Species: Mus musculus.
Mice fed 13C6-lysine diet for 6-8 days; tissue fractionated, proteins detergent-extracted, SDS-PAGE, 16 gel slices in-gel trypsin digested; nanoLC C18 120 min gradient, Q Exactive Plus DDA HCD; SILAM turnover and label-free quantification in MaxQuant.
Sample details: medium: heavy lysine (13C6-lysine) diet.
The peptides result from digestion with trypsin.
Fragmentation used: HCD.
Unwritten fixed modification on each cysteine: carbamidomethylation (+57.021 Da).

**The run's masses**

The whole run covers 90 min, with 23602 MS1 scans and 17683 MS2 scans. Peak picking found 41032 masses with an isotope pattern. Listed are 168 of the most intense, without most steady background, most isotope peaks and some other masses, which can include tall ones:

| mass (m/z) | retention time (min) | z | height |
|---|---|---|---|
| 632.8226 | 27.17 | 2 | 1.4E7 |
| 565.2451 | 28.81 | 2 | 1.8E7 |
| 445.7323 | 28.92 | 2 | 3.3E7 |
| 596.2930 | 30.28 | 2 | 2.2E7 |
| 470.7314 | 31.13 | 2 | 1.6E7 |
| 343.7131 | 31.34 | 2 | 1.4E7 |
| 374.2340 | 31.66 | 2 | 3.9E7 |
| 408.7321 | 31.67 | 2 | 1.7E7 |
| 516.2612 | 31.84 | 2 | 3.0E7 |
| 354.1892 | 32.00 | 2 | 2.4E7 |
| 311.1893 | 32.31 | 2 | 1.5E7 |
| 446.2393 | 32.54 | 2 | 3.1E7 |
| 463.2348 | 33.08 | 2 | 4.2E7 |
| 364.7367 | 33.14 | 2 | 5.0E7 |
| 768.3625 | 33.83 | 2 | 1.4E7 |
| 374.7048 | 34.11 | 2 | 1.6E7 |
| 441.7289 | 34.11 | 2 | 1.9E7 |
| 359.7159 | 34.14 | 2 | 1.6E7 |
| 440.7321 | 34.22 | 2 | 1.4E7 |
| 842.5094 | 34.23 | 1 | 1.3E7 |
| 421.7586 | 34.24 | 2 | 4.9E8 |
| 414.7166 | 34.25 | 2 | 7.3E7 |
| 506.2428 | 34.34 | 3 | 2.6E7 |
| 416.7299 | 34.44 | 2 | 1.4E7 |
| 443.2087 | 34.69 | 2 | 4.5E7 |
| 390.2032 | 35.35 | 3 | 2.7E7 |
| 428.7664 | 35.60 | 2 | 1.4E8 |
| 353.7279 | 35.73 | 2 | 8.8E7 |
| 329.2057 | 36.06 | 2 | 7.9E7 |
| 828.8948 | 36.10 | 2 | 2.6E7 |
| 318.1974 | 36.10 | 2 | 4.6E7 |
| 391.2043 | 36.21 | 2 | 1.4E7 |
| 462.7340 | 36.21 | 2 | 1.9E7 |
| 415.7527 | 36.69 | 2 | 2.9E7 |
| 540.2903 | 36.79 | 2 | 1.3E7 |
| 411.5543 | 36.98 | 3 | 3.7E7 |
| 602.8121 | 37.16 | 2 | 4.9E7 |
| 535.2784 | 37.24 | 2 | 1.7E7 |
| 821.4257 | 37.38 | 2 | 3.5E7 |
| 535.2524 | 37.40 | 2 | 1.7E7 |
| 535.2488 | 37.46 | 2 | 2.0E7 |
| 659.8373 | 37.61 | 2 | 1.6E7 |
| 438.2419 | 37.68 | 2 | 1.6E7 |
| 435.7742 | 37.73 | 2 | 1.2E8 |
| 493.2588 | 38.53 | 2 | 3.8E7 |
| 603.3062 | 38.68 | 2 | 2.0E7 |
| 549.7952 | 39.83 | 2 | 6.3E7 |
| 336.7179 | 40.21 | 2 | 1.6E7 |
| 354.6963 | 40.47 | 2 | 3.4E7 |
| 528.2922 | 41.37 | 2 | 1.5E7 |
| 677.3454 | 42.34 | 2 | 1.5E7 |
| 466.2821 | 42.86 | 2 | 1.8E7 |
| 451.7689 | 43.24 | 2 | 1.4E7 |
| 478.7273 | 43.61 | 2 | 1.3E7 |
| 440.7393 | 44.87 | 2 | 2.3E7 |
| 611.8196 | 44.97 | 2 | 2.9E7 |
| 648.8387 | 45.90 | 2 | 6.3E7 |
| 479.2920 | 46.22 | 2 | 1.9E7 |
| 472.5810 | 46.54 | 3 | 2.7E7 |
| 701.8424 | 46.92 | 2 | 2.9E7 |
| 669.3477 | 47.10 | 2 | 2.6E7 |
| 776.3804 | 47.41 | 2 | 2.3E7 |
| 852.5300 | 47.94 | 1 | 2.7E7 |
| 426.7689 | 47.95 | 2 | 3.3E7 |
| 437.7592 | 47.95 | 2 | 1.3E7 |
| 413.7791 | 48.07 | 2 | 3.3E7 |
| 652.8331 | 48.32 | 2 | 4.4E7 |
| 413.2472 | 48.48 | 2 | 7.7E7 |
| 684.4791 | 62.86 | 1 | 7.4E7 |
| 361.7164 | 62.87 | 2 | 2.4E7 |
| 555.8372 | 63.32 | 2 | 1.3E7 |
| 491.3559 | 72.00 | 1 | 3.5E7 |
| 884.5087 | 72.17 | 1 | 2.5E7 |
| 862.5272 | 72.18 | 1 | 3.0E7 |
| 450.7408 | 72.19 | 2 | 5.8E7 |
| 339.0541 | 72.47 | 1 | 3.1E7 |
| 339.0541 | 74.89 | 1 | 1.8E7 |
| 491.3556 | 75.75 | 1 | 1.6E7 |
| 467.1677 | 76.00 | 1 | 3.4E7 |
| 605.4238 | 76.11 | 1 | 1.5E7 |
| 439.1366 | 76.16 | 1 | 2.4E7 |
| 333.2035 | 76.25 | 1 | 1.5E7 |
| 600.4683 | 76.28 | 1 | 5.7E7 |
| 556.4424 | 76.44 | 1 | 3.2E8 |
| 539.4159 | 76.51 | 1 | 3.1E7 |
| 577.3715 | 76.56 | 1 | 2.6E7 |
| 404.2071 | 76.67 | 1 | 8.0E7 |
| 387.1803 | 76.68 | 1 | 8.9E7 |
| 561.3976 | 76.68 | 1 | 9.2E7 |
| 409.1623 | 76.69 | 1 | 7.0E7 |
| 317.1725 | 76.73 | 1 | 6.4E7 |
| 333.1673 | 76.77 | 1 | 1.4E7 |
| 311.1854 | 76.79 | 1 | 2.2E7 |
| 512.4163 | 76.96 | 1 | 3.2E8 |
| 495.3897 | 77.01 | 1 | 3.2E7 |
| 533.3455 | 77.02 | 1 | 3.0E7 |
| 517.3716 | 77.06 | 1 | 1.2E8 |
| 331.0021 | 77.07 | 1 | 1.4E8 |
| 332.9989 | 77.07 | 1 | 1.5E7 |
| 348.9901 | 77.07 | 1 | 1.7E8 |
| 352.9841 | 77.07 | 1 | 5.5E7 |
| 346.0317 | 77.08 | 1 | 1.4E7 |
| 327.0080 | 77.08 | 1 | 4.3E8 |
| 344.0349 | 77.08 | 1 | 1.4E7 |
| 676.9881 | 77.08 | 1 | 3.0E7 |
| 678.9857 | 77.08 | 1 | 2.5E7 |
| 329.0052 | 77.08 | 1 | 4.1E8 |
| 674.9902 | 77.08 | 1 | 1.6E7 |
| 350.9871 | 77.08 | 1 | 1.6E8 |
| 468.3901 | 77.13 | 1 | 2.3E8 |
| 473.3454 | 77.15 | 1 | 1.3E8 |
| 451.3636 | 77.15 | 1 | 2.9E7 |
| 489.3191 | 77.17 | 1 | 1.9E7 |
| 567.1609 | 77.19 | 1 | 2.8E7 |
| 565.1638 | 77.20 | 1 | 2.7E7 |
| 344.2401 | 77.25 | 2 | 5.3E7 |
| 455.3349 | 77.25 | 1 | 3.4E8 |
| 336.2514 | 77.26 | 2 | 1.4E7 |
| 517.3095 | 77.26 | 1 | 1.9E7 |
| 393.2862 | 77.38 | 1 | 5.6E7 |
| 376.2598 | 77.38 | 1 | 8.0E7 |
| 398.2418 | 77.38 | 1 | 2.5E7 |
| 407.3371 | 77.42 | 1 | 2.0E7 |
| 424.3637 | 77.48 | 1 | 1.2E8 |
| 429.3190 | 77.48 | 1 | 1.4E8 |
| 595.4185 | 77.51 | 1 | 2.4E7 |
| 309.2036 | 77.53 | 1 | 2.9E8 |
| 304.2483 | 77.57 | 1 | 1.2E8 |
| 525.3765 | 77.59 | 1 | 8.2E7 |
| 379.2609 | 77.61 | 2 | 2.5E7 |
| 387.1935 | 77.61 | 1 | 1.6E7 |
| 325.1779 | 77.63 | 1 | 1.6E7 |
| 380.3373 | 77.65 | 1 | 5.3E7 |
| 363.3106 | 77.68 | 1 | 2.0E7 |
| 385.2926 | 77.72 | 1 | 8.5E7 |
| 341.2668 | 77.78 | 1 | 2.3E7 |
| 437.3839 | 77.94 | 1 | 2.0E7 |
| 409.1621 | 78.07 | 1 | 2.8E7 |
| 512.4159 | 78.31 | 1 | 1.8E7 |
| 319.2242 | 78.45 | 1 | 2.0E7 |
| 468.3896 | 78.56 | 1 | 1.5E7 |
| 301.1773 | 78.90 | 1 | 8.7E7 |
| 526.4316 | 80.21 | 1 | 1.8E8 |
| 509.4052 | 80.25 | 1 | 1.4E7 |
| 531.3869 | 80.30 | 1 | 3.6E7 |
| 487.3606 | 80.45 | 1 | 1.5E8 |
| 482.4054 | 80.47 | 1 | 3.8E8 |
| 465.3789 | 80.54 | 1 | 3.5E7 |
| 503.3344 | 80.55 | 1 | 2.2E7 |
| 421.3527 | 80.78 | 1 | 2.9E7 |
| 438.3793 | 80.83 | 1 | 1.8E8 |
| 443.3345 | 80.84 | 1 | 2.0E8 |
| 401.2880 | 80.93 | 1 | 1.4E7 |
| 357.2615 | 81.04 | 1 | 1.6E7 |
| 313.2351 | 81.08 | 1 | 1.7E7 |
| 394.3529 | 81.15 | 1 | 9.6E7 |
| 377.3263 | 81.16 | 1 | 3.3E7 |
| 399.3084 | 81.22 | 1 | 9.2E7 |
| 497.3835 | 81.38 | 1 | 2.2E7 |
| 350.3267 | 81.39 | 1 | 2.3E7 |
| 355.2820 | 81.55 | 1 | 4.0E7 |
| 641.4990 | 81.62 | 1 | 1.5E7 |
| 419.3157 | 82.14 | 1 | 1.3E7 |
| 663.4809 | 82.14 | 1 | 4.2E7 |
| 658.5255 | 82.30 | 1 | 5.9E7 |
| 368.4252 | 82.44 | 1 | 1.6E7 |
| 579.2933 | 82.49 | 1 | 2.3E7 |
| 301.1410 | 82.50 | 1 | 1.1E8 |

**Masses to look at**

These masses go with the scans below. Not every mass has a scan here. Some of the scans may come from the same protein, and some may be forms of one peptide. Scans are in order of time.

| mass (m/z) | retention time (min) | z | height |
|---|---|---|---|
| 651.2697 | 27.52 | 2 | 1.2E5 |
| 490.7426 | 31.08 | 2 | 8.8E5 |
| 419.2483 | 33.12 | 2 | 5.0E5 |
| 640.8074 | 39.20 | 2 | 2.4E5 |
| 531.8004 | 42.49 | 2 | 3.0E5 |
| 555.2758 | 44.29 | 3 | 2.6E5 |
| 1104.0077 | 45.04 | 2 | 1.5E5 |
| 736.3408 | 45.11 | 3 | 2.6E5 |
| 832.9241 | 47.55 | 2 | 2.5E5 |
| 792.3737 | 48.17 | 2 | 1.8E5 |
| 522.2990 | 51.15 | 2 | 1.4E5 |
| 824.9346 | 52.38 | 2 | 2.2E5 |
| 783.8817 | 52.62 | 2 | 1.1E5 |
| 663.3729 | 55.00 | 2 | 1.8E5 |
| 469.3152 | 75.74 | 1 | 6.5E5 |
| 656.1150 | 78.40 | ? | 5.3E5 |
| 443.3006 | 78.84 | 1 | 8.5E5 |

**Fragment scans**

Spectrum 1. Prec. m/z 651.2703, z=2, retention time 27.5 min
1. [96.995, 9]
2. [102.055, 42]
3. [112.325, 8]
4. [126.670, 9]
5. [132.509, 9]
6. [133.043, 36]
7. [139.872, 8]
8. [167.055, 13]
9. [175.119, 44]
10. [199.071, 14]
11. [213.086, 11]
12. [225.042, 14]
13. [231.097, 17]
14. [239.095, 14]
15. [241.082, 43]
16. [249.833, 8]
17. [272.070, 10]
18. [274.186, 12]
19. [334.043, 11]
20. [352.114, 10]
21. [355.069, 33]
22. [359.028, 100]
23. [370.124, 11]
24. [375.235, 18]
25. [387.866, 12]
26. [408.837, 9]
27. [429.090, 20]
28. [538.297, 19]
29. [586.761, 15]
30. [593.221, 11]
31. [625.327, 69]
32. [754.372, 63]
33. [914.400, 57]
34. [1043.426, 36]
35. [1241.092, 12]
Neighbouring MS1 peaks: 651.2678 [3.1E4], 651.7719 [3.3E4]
Match: EEECESYTVR
Confidence in the match: 99%
Peak assignments:
  102.055 a1
  133.043 C(cam) immonium
  175.119 y1
  231.097 a2
  241.082 b2-H2O
  274.186 y2
  370.124 b3-H2O
  375.235 y3
  538.297 y4
  625.327 y5
  754.372 y6
  914.400 y7

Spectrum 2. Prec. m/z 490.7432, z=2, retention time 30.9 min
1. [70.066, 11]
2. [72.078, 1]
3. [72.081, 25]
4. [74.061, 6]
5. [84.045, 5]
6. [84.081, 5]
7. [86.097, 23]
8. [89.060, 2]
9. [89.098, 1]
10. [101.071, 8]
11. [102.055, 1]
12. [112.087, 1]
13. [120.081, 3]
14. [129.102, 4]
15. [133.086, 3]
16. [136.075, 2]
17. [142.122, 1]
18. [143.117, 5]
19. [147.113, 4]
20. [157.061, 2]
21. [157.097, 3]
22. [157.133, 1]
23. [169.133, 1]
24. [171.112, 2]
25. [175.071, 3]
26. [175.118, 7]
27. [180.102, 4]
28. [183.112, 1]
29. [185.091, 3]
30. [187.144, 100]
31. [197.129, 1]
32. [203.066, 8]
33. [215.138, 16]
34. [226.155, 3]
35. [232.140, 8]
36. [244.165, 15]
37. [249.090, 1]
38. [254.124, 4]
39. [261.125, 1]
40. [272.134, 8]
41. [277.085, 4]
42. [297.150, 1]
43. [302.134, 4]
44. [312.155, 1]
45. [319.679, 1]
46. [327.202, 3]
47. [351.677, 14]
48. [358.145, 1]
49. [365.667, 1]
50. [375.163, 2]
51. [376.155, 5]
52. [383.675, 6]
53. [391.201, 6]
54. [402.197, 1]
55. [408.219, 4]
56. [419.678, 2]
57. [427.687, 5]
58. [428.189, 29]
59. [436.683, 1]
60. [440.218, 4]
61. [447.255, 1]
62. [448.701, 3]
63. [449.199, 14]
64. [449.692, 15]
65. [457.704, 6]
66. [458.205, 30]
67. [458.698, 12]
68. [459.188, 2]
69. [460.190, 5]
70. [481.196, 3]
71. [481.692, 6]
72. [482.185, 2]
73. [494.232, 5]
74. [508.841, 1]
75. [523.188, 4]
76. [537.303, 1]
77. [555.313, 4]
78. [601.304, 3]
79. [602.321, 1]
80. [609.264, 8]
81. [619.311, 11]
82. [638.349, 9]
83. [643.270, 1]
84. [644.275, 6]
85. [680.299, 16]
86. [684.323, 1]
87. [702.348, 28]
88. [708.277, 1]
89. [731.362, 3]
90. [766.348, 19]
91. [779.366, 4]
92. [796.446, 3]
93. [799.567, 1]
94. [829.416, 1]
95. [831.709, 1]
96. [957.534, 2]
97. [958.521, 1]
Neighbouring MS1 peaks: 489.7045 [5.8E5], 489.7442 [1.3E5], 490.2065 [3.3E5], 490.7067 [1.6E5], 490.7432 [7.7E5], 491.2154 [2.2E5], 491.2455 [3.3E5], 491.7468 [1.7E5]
Match: TLM(+15.99)EVM(+15.99)PK
Confidence in the match: 99%
Peak assignments:
  70.066 P immonium
  72.081 V immonium
  74.061 a1
  84.045 E-H2O immonium
  84.081 K-NH3 immonium
  86.097 L/I immonium
  102.055 E immonium
  129.102 y1-H2O
  147.113 y1
  187.144 a2
  197.129 b2-H2O
  215.138 b2
  226.155 y2-H2O
  244.165 y2
  327.202 y3-CH4SO
  351.677 y6-CH4SO^2+
  358.145 internal M(+15.99)EV-H2O
  375.163 y6-NH3^2+
  376.155 internal M(+15.99)EV
  383.675 y6^2+
  391.201 y3
  408.219 y7-CH4SO^2+
  440.218 y7^2+
  523.188 internal M(+15.99)EVM(+15.99)
  555.313 y5-CH4SO
  601.304 y5-H2O
  619.311 y5
  702.348 y6-CH4SO
  766.348 y6
Likely also present: SDVADFDGR, charge 2, m/z 491.22; its peaks: y1 175.118, b2 203.066, y2 232.140, b3 302.134, y4 494.232, y5 609.264, y6 680.299, y7 779.366

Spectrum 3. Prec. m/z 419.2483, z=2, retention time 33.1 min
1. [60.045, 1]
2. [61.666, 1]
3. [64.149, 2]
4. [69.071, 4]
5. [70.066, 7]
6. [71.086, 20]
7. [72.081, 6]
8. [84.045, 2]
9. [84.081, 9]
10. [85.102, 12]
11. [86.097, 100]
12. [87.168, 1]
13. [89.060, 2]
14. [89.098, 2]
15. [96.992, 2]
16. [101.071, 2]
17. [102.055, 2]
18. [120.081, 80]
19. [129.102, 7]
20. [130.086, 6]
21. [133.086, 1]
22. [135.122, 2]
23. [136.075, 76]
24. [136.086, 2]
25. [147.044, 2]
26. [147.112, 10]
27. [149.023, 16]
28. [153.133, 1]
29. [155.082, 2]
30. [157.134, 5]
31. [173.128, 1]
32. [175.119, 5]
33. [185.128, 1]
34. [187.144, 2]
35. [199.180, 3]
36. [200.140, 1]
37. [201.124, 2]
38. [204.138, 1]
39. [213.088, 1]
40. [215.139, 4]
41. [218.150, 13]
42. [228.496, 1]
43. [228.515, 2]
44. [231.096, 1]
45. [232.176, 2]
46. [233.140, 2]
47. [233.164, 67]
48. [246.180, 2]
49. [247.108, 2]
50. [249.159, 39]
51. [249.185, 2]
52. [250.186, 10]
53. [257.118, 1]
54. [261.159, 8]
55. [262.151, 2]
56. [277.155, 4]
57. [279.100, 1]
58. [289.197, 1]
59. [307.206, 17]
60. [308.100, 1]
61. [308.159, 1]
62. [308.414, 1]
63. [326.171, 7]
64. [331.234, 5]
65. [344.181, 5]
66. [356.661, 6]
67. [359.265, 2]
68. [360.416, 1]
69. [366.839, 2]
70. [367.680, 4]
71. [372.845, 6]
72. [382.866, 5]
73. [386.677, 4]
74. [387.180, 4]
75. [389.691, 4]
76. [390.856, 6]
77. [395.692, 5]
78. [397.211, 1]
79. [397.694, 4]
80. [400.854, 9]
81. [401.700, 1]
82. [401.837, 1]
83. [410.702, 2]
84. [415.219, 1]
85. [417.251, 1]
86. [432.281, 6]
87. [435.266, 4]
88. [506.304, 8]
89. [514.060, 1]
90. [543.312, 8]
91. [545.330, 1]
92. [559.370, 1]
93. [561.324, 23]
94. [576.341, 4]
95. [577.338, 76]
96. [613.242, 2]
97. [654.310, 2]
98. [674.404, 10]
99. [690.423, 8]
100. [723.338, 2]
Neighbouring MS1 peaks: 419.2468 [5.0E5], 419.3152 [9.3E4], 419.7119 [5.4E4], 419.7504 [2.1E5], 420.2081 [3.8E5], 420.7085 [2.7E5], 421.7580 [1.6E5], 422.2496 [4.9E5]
Match: FIAAQGPK(+6.02)
Confidence in the match: 99%
Peak assignments:
  70.066 P immonium
  84.045 Q-NH3 immonium
  86.097 L/I immonium
  101.071 Q immonium
  120.081 F immonium
  135.122 y1-H2O
  153.133 y1
  155.082 internal GP
  157.134 internal IA-CO
  185.128 internal IA
  232.176 y2-H2O
  233.164 a2
  250.186 y2
  261.159 b2
  289.197 y3-H2O
  307.206 y3
  435.266 y4
  506.304 y5
  577.338 y6
  690.423 y7

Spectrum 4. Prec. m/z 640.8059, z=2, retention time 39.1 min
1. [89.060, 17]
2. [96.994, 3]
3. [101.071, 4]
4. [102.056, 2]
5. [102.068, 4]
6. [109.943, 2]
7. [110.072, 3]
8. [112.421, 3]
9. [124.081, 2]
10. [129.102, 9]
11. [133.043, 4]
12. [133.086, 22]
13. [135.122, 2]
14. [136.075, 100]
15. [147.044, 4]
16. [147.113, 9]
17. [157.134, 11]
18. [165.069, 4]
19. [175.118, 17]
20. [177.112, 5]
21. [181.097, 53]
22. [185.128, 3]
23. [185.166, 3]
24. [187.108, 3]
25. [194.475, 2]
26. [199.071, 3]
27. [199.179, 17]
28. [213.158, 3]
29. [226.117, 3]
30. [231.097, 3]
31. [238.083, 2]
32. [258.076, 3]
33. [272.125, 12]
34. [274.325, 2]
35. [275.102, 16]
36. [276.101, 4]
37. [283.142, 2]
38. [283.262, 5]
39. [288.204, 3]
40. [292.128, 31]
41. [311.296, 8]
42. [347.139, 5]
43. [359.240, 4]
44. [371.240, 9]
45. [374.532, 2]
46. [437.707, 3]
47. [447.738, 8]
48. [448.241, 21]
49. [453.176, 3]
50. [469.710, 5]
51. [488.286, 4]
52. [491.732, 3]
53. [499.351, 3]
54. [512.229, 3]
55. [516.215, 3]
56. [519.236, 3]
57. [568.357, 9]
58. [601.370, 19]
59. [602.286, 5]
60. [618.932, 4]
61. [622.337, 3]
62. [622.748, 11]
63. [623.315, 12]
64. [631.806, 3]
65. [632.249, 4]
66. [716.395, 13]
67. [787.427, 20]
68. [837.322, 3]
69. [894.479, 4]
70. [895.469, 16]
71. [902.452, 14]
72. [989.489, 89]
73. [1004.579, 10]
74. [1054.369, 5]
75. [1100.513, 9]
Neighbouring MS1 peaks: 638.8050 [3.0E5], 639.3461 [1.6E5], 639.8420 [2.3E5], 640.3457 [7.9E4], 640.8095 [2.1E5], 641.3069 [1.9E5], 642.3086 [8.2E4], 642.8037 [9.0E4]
Match: YQSDADLEALR
Confidence in the match: 99%
Peak assignments:
  101.071 Q immonium
  102.056 E immonium
  136.075 Y immonium
  157.134 internal AL-CO
  175.118 y1
  185.128 internal AL
  275.102 b2-NH3
  288.204 y2
  292.128 b2
  359.240 y3
  488.286 y4
  601.370 y5
  631.806 precursor-H2O^2+
  716.395 y6
  787.427 y7
  902.452 y8
  989.489 y9
  1100.513 y10-NH3

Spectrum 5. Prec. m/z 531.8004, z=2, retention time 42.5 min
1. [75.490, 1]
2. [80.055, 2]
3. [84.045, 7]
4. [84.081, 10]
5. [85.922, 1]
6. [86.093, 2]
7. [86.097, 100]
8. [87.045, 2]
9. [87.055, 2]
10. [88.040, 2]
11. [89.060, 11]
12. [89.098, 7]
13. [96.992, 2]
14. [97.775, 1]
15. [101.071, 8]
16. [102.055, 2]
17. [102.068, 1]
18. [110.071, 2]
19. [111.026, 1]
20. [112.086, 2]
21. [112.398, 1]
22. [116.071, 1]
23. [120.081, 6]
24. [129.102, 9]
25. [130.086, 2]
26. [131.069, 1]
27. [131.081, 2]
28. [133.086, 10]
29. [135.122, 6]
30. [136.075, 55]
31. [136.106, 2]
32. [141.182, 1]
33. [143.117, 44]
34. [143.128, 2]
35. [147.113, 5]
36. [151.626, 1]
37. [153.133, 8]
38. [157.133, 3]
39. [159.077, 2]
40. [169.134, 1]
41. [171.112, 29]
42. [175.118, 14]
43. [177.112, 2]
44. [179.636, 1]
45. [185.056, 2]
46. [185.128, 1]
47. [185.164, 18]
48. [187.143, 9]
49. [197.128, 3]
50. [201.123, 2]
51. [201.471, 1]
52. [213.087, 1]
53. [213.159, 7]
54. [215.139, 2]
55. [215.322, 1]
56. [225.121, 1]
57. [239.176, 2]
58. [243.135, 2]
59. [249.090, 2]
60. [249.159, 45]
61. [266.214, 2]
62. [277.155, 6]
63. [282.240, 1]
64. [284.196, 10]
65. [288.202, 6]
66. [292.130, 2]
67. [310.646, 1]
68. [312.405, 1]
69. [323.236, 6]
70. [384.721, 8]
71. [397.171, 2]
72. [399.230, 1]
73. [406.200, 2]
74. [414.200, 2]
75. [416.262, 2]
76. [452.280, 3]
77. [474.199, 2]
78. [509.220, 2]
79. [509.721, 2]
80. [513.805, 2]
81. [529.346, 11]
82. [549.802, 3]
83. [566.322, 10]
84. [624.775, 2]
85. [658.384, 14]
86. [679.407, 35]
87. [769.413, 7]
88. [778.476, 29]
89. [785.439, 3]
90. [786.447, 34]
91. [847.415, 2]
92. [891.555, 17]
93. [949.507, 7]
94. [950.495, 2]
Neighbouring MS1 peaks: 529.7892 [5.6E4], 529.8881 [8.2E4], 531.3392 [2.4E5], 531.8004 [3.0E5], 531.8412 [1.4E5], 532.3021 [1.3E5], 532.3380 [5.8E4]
Match: LYQELQIR
Confidence in the match: 99%
Peak assignments:
  84.045 E-H2O immonium
  86.097 L/I immonium
  101.071 Q immonium
  102.055 E immonium
  112.086 R-NH3 immonium
  136.075 Y immonium
  175.118 y1
  215.139 internal EL-CO
  225.121 internal EL-H2O
  243.135 internal EL
  249.159 a2
  277.155 b2
  288.202 y2
  292.130 internal YQ
  384.721 y6-H2O^2+
  399.230 y3-NH3
  416.262 y3
  529.346 y4
  658.384 y5
  769.413 y6-NH3
  786.447 y6
  949.507 y7

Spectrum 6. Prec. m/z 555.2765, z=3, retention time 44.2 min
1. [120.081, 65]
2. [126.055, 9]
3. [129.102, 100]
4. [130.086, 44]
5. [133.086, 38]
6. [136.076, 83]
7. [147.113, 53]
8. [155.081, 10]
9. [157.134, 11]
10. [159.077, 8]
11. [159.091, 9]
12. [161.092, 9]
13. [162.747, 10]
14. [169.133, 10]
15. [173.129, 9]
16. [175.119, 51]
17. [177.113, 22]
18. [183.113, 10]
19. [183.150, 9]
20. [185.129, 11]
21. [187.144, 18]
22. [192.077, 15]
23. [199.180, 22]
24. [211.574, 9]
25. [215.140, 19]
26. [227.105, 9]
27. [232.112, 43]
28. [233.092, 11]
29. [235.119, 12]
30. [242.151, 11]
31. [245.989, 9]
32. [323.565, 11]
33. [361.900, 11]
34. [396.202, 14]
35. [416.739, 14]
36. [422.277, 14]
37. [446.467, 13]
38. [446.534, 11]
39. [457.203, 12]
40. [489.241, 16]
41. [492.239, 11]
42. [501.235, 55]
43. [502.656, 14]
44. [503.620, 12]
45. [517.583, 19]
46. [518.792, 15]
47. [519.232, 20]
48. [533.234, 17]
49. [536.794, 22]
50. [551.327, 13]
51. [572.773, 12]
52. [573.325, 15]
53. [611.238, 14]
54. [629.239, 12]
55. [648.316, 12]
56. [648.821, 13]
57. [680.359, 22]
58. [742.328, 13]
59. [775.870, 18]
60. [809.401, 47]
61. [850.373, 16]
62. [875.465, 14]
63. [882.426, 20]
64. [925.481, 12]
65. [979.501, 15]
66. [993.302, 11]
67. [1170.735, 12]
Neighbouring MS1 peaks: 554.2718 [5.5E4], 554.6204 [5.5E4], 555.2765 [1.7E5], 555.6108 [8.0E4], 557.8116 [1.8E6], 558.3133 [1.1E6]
Match: IPGTSNN(+0.98)GLEEEFKK
Confidence in the match: 80%
Not ruled out: IPGTSN(+0.98)NGLEEEFKK - 20%
Peak assignments under the best match:
  120.081 F immonium
  129.102 y1-H2O
  130.086 y1-NH3
  147.113 y1
  183.150 a2
  396.202 y6-H2O^2+
  422.277 y3
  457.203 internal PGTSN
  517.583 y14^3+
  551.327 y4
  648.316 y11^2+
  648.821 y11^2+ isotope
  680.359 y5
  742.328 b8
  775.870 y14^2+
  809.401 y6
  979.501 y8

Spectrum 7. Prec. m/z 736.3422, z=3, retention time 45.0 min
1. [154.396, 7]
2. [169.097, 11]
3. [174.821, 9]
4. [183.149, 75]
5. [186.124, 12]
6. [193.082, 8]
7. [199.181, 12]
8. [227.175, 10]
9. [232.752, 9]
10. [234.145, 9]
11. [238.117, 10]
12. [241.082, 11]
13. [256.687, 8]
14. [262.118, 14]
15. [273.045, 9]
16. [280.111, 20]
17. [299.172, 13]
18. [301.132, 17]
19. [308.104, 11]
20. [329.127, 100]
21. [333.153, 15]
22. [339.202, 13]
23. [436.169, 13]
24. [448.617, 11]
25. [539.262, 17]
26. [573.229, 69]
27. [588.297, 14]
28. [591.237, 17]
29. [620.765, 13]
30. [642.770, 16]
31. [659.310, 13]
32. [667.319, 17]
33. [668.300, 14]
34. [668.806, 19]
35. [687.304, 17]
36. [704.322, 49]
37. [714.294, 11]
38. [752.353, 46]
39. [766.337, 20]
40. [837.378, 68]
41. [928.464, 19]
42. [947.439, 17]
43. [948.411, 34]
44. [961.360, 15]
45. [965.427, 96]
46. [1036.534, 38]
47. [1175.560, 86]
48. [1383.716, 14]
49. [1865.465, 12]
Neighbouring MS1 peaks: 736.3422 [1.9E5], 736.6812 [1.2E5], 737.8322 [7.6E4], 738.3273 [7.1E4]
Match: EEFNALPACPIQATCEAASK
Confidence in the match: 90%
Peak assignments:
  169.097 internal PA
  234.145 y2
  241.082 b2-H2O
  262.118 internal FN
  299.172 internal NAL
  329.127 internal PAC
  333.153 y6^2+
  339.202 internal PIQ
  539.262 internal PACPI
  573.229 b5-H2O
  588.297 y11^2+
  591.237 b5
  659.310 y12-H2O^2+
  667.319 internal PACPIQ
  668.300 y12^2+
  668.806 y12^2+ isotope
  687.304 b6-NH3
  704.322 b6
  752.353 y14^2+
  766.337 y7
  837.378 y8
  947.439 y9-H2O
  948.411 y9-NH3
  965.427 y9
  1175.560 y11

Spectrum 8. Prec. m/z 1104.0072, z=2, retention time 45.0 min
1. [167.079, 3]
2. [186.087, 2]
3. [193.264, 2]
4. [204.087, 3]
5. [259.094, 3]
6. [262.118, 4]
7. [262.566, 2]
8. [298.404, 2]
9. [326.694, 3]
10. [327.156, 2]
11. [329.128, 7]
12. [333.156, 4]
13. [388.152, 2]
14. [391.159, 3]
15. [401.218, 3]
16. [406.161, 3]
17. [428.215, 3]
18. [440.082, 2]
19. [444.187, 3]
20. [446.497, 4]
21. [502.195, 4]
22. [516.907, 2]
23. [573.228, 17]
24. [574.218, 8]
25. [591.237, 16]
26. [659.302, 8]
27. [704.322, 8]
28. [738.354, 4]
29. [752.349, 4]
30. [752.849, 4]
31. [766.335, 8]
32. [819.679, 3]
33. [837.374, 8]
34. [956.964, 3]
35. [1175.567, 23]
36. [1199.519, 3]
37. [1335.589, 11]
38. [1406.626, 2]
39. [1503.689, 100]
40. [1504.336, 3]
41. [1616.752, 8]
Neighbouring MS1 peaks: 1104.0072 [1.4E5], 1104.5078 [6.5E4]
Same neutral mass as scan 7, in a different charge state and at about the same time. The peaks in common include that scan's b5, b6, y7, y8, y11 and y14^2+.
Match: EEFNALPACPIQATCEAASK
Confidence in the match: 90%
Peak assignments:
  186.087 internal NA
  259.094 b2
  262.118 internal FN
  329.128 internal PAC
  333.156 internal FNA
  388.152 b3-H2O
  391.159 internal EFN
  406.161 b3
  502.195 b4-H2O
  573.228 b5-H2O
  574.218 b5-NH3
  591.237 b5
  659.302 y12-H2O^2+
  704.322 b6
  752.349 y14^2+
  752.849 y14^2+ isotope
  766.335 y7
  837.374 y8
  1175.567 y11
  1335.589 y12
  1406.626 y13
  1503.689 y14
  1616.752 y15

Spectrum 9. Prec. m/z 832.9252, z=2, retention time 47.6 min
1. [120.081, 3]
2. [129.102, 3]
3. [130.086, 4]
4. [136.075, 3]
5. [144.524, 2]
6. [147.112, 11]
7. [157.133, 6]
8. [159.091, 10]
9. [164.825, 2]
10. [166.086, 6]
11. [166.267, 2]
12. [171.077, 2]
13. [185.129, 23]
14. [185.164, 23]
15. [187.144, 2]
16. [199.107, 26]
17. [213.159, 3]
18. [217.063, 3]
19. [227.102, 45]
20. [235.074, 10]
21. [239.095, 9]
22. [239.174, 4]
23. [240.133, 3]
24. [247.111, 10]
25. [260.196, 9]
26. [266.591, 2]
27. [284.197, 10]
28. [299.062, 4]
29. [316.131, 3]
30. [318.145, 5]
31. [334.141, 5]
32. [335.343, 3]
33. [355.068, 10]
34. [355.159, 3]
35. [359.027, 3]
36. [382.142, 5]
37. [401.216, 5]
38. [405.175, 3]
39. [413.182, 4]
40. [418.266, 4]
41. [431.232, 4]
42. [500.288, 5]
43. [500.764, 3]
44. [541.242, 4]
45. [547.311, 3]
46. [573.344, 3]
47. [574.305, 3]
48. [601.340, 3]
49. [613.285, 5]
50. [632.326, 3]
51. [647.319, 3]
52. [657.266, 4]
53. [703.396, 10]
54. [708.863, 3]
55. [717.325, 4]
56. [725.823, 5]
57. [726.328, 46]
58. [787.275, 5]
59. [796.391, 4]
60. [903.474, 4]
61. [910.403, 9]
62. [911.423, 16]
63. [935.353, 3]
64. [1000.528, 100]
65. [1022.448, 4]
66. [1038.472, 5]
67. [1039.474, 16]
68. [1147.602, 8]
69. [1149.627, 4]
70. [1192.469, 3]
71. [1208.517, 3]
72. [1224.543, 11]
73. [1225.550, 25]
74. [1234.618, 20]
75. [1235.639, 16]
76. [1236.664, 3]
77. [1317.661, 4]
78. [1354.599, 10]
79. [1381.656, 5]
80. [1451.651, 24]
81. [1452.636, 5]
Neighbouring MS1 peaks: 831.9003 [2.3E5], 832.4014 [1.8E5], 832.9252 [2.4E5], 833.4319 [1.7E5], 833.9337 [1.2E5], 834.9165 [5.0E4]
Match: IAVM(+15.99)SFPAEGVESAIK
Confidence in the match: 90%
Peak assignments:
  120.081 F immonium
  129.102 y1-H2O
  130.086 y1-NH3
  147.112 y1
  157.133 a2
  185.129 b2
  260.196 y2
  284.197 b3
  316.131 internal VM(+15.99)S-H2O
  318.145 internal AVM(+15.99)
  334.141 internal VM(+15.99)S
  355.159 internal PAEG
  382.142 internal M(+15.99)SF
  418.266 y4
  431.232 b4
  500.764 y10^2+
  547.311 y5
  574.305 y11^2+
  647.319 b6-H2O
  703.396 y7
  903.474 y9
  1000.528 y10
  1147.602 y11
  1234.618 y12
  1317.661 y13-CH4SO
  1381.656 y13

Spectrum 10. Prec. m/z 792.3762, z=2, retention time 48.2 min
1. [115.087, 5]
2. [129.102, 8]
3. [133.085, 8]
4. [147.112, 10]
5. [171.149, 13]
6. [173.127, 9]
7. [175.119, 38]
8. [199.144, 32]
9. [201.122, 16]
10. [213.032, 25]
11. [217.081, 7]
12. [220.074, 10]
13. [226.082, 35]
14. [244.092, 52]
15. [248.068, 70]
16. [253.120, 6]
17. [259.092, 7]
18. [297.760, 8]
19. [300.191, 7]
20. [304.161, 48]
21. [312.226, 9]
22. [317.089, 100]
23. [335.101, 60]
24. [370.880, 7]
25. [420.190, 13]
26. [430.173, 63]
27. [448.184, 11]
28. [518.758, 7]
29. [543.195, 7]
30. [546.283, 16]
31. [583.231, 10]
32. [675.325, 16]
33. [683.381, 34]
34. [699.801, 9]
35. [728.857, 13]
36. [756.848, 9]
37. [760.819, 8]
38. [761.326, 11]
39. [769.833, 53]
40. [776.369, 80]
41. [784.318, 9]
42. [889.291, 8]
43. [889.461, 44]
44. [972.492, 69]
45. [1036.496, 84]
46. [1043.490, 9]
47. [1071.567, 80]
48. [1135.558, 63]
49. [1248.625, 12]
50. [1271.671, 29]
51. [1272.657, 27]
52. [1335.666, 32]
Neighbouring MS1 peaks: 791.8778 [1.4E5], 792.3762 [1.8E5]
Match: SCSIVM(+15.99)LTELEER isolated at M+1
Confidence in the match: 99%
Peak assignments:
  173.127 internal SI-CO
  175.119 y1
  201.122 internal SI
  220.074 a2
  248.068 b2
  259.092 internal EE
  300.191 internal SIV
  304.161 y2
  317.089 b3-H2O
  335.101 b3
  420.190 a4
  430.173 b4-H2O
  448.184 b4
  518.758 y8^2+
  546.283 y4
  675.325 y5
  776.369 y6
  889.461 y7
  972.492 y8-CH4SO
  1036.496 y8
  1071.567 y9-CH4SO
  1135.558 y9
  1271.671 y11-CH4SO
  1335.666 y11

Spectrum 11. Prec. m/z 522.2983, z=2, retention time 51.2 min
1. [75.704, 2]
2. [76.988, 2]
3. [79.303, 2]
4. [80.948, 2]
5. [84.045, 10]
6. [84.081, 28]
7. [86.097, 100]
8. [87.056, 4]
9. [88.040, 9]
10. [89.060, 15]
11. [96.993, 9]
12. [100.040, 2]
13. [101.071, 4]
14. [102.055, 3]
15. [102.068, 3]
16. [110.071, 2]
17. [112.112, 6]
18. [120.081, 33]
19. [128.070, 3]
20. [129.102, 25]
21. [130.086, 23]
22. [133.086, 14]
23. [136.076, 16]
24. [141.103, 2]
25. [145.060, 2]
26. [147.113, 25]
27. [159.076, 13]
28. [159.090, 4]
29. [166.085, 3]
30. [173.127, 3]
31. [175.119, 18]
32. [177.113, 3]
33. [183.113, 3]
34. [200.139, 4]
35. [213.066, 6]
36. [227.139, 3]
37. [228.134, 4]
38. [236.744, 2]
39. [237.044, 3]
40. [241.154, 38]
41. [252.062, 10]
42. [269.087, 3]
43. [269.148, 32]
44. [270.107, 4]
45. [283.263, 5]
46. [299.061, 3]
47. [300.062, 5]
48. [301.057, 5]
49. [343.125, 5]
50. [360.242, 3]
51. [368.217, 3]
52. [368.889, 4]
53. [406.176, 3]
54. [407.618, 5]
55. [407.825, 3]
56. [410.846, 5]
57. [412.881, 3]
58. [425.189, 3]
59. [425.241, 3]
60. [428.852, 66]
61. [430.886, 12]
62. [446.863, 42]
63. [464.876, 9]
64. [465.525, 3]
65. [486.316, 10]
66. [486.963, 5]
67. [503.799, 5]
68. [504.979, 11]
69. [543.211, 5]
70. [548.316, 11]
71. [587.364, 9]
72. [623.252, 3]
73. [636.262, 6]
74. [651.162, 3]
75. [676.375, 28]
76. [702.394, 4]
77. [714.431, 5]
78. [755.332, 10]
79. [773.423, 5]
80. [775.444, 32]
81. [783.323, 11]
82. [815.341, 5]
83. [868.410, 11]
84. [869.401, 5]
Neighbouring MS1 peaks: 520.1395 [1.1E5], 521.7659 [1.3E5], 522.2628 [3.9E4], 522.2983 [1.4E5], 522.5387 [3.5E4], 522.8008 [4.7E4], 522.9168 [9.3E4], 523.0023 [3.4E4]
Match: (+26.02)-LEVGAPYLR
Confidence in the match: 85%
Peak assignments:
  84.045 E-H2O immonium
  86.097 L/I immonium
  102.055 E immonium
  112.112 a1
  136.076 Y immonium
  175.119 y1
  228.134 internal VGA
  241.154 a2
  269.148 b2
  368.217 b3
  425.241 b4
  548.316 y4
  676.375 y6
  775.444 y7

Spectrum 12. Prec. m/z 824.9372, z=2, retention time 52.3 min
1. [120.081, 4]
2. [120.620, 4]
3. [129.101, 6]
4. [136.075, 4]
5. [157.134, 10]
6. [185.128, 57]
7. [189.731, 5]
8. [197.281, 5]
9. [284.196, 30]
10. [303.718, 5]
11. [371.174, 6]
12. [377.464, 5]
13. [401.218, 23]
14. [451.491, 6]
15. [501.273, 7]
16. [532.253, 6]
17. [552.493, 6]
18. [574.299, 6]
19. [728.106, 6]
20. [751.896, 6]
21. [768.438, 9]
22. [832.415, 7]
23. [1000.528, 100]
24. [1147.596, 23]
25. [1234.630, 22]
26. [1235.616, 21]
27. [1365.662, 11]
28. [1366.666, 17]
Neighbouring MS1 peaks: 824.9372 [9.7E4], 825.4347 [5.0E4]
Against scan 9, this peptide measures about 15.98 Da lighter. The peaks in common include that scan's b2, b3, y10, y11, y11^2+ and y12. Shifted by that mass: scan 9's y13 to 1365.662.
Match: IAVMSFPAEGVESAIK
Confidence in the match: 90%
Peak assignments:
  120.081 F immonium
  129.101 y1-H2O
  157.134 a2
  185.128 b2
  284.196 b3
  574.299 y11^2+
  1000.528 y10
  1147.596 y11
  1234.630 y12
  1365.662 y13
  1366.666 y13 isotope

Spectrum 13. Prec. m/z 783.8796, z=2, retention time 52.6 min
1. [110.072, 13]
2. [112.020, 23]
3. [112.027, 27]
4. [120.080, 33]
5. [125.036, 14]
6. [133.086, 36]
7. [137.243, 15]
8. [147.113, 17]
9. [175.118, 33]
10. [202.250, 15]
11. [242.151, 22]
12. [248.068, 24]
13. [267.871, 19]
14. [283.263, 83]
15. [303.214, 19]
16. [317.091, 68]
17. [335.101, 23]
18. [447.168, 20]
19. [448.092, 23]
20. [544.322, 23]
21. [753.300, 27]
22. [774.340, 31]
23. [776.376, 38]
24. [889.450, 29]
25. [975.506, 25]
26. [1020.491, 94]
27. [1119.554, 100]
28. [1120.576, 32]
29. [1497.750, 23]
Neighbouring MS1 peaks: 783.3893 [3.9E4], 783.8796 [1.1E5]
Match: SCSIVMLTELEER
Confidence in the match: 99%
Peak assignments:
  175.118 y1
  248.068 b2
  317.091 b3-H2O
  335.101 b3
  776.376 y6
  889.450 y7
  1020.491 y8
  1119.554 y9

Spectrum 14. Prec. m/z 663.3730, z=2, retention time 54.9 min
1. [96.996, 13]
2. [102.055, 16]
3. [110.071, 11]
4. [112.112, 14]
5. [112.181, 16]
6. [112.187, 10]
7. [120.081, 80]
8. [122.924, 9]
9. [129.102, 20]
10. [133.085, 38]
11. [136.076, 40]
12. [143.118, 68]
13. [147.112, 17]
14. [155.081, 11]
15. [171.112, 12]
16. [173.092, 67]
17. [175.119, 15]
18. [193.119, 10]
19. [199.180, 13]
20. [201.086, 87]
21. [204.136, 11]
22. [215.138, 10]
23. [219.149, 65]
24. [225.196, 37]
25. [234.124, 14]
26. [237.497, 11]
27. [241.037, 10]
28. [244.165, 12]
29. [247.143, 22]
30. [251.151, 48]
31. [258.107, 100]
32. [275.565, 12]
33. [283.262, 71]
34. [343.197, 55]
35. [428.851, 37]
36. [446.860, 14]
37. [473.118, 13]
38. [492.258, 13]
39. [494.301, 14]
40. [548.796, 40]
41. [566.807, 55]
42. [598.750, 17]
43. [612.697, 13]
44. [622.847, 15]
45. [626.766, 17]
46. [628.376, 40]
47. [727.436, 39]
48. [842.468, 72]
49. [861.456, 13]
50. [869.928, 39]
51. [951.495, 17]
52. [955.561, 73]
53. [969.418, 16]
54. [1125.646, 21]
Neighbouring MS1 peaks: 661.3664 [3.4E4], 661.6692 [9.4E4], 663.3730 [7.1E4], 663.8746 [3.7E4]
Match: AEGILDVFQTVK(+6.02)
Confidence in the match: 99%
Peak assignments:
  102.055 E immonium
  120.081 F immonium
  173.092 a2
  201.086 b2
  258.107 b3
  628.376 y5
  727.436 y6
  842.468 y7
  955.561 y8
  1125.646 y10

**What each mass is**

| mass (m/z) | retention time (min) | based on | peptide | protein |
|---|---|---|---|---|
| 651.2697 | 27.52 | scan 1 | EEECESYTVR | Ptpra |
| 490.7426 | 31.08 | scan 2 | TLM(+15.99)EVM(+15.99)PK | Cyfip1 |
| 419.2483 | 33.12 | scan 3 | FIAAQGPK(+6.02) | Ptpra (or a close relative) |
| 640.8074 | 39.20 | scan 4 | YQSDADLEALR | Ppp1r13b |
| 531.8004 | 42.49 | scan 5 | LYQELQIR | Ppp1r13b |
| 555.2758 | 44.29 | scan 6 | IPGTSNN(+0.98)GLEEEFKK (site uncertain) | Ptpra |
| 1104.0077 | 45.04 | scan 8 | EEFNALPACPIQATCEAASK | Ptpra |
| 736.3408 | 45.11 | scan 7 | EEFNALPACPIQATCEAASK | Ptpra |
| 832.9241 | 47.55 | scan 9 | IAVM(+15.99)SFPAEGVESAIK | Gak |
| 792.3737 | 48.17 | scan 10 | SCSIVM(+15.99)LTELEER isolated at M+1 | Ptpra |
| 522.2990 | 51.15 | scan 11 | (+26.02)-LEVGAPYLR | Pcdh1 |
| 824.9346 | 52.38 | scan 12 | IAVMSFPAEGVESAIK | Gak |
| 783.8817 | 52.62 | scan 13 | SCSIVMLTELEER | Ptpra |
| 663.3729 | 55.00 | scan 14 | AEGILDVFQTVK(+6.02) | Ptpra |
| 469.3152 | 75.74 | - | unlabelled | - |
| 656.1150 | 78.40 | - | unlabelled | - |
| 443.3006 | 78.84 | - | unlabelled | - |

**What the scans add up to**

- Scans 1, 3, 6, 7, 8, 10, 13 and 14: 6 peptides of Receptor-type tyrosine-protein phosphatase alpha (Ptpra, P18052). These scans cover residues 234-253, 337-344, 552-566, 653-665, 692-701 and 781-792 of its 829 residues. 1 of the peptides could also come from a close relative.
- Scans 4 and 5: 2 peptides of Apoptosis-stimulating of p53 protein 1 (Ppp1r13b, Q62415). These scans cover residues 271-278 and 683-693 of its 1087 residues.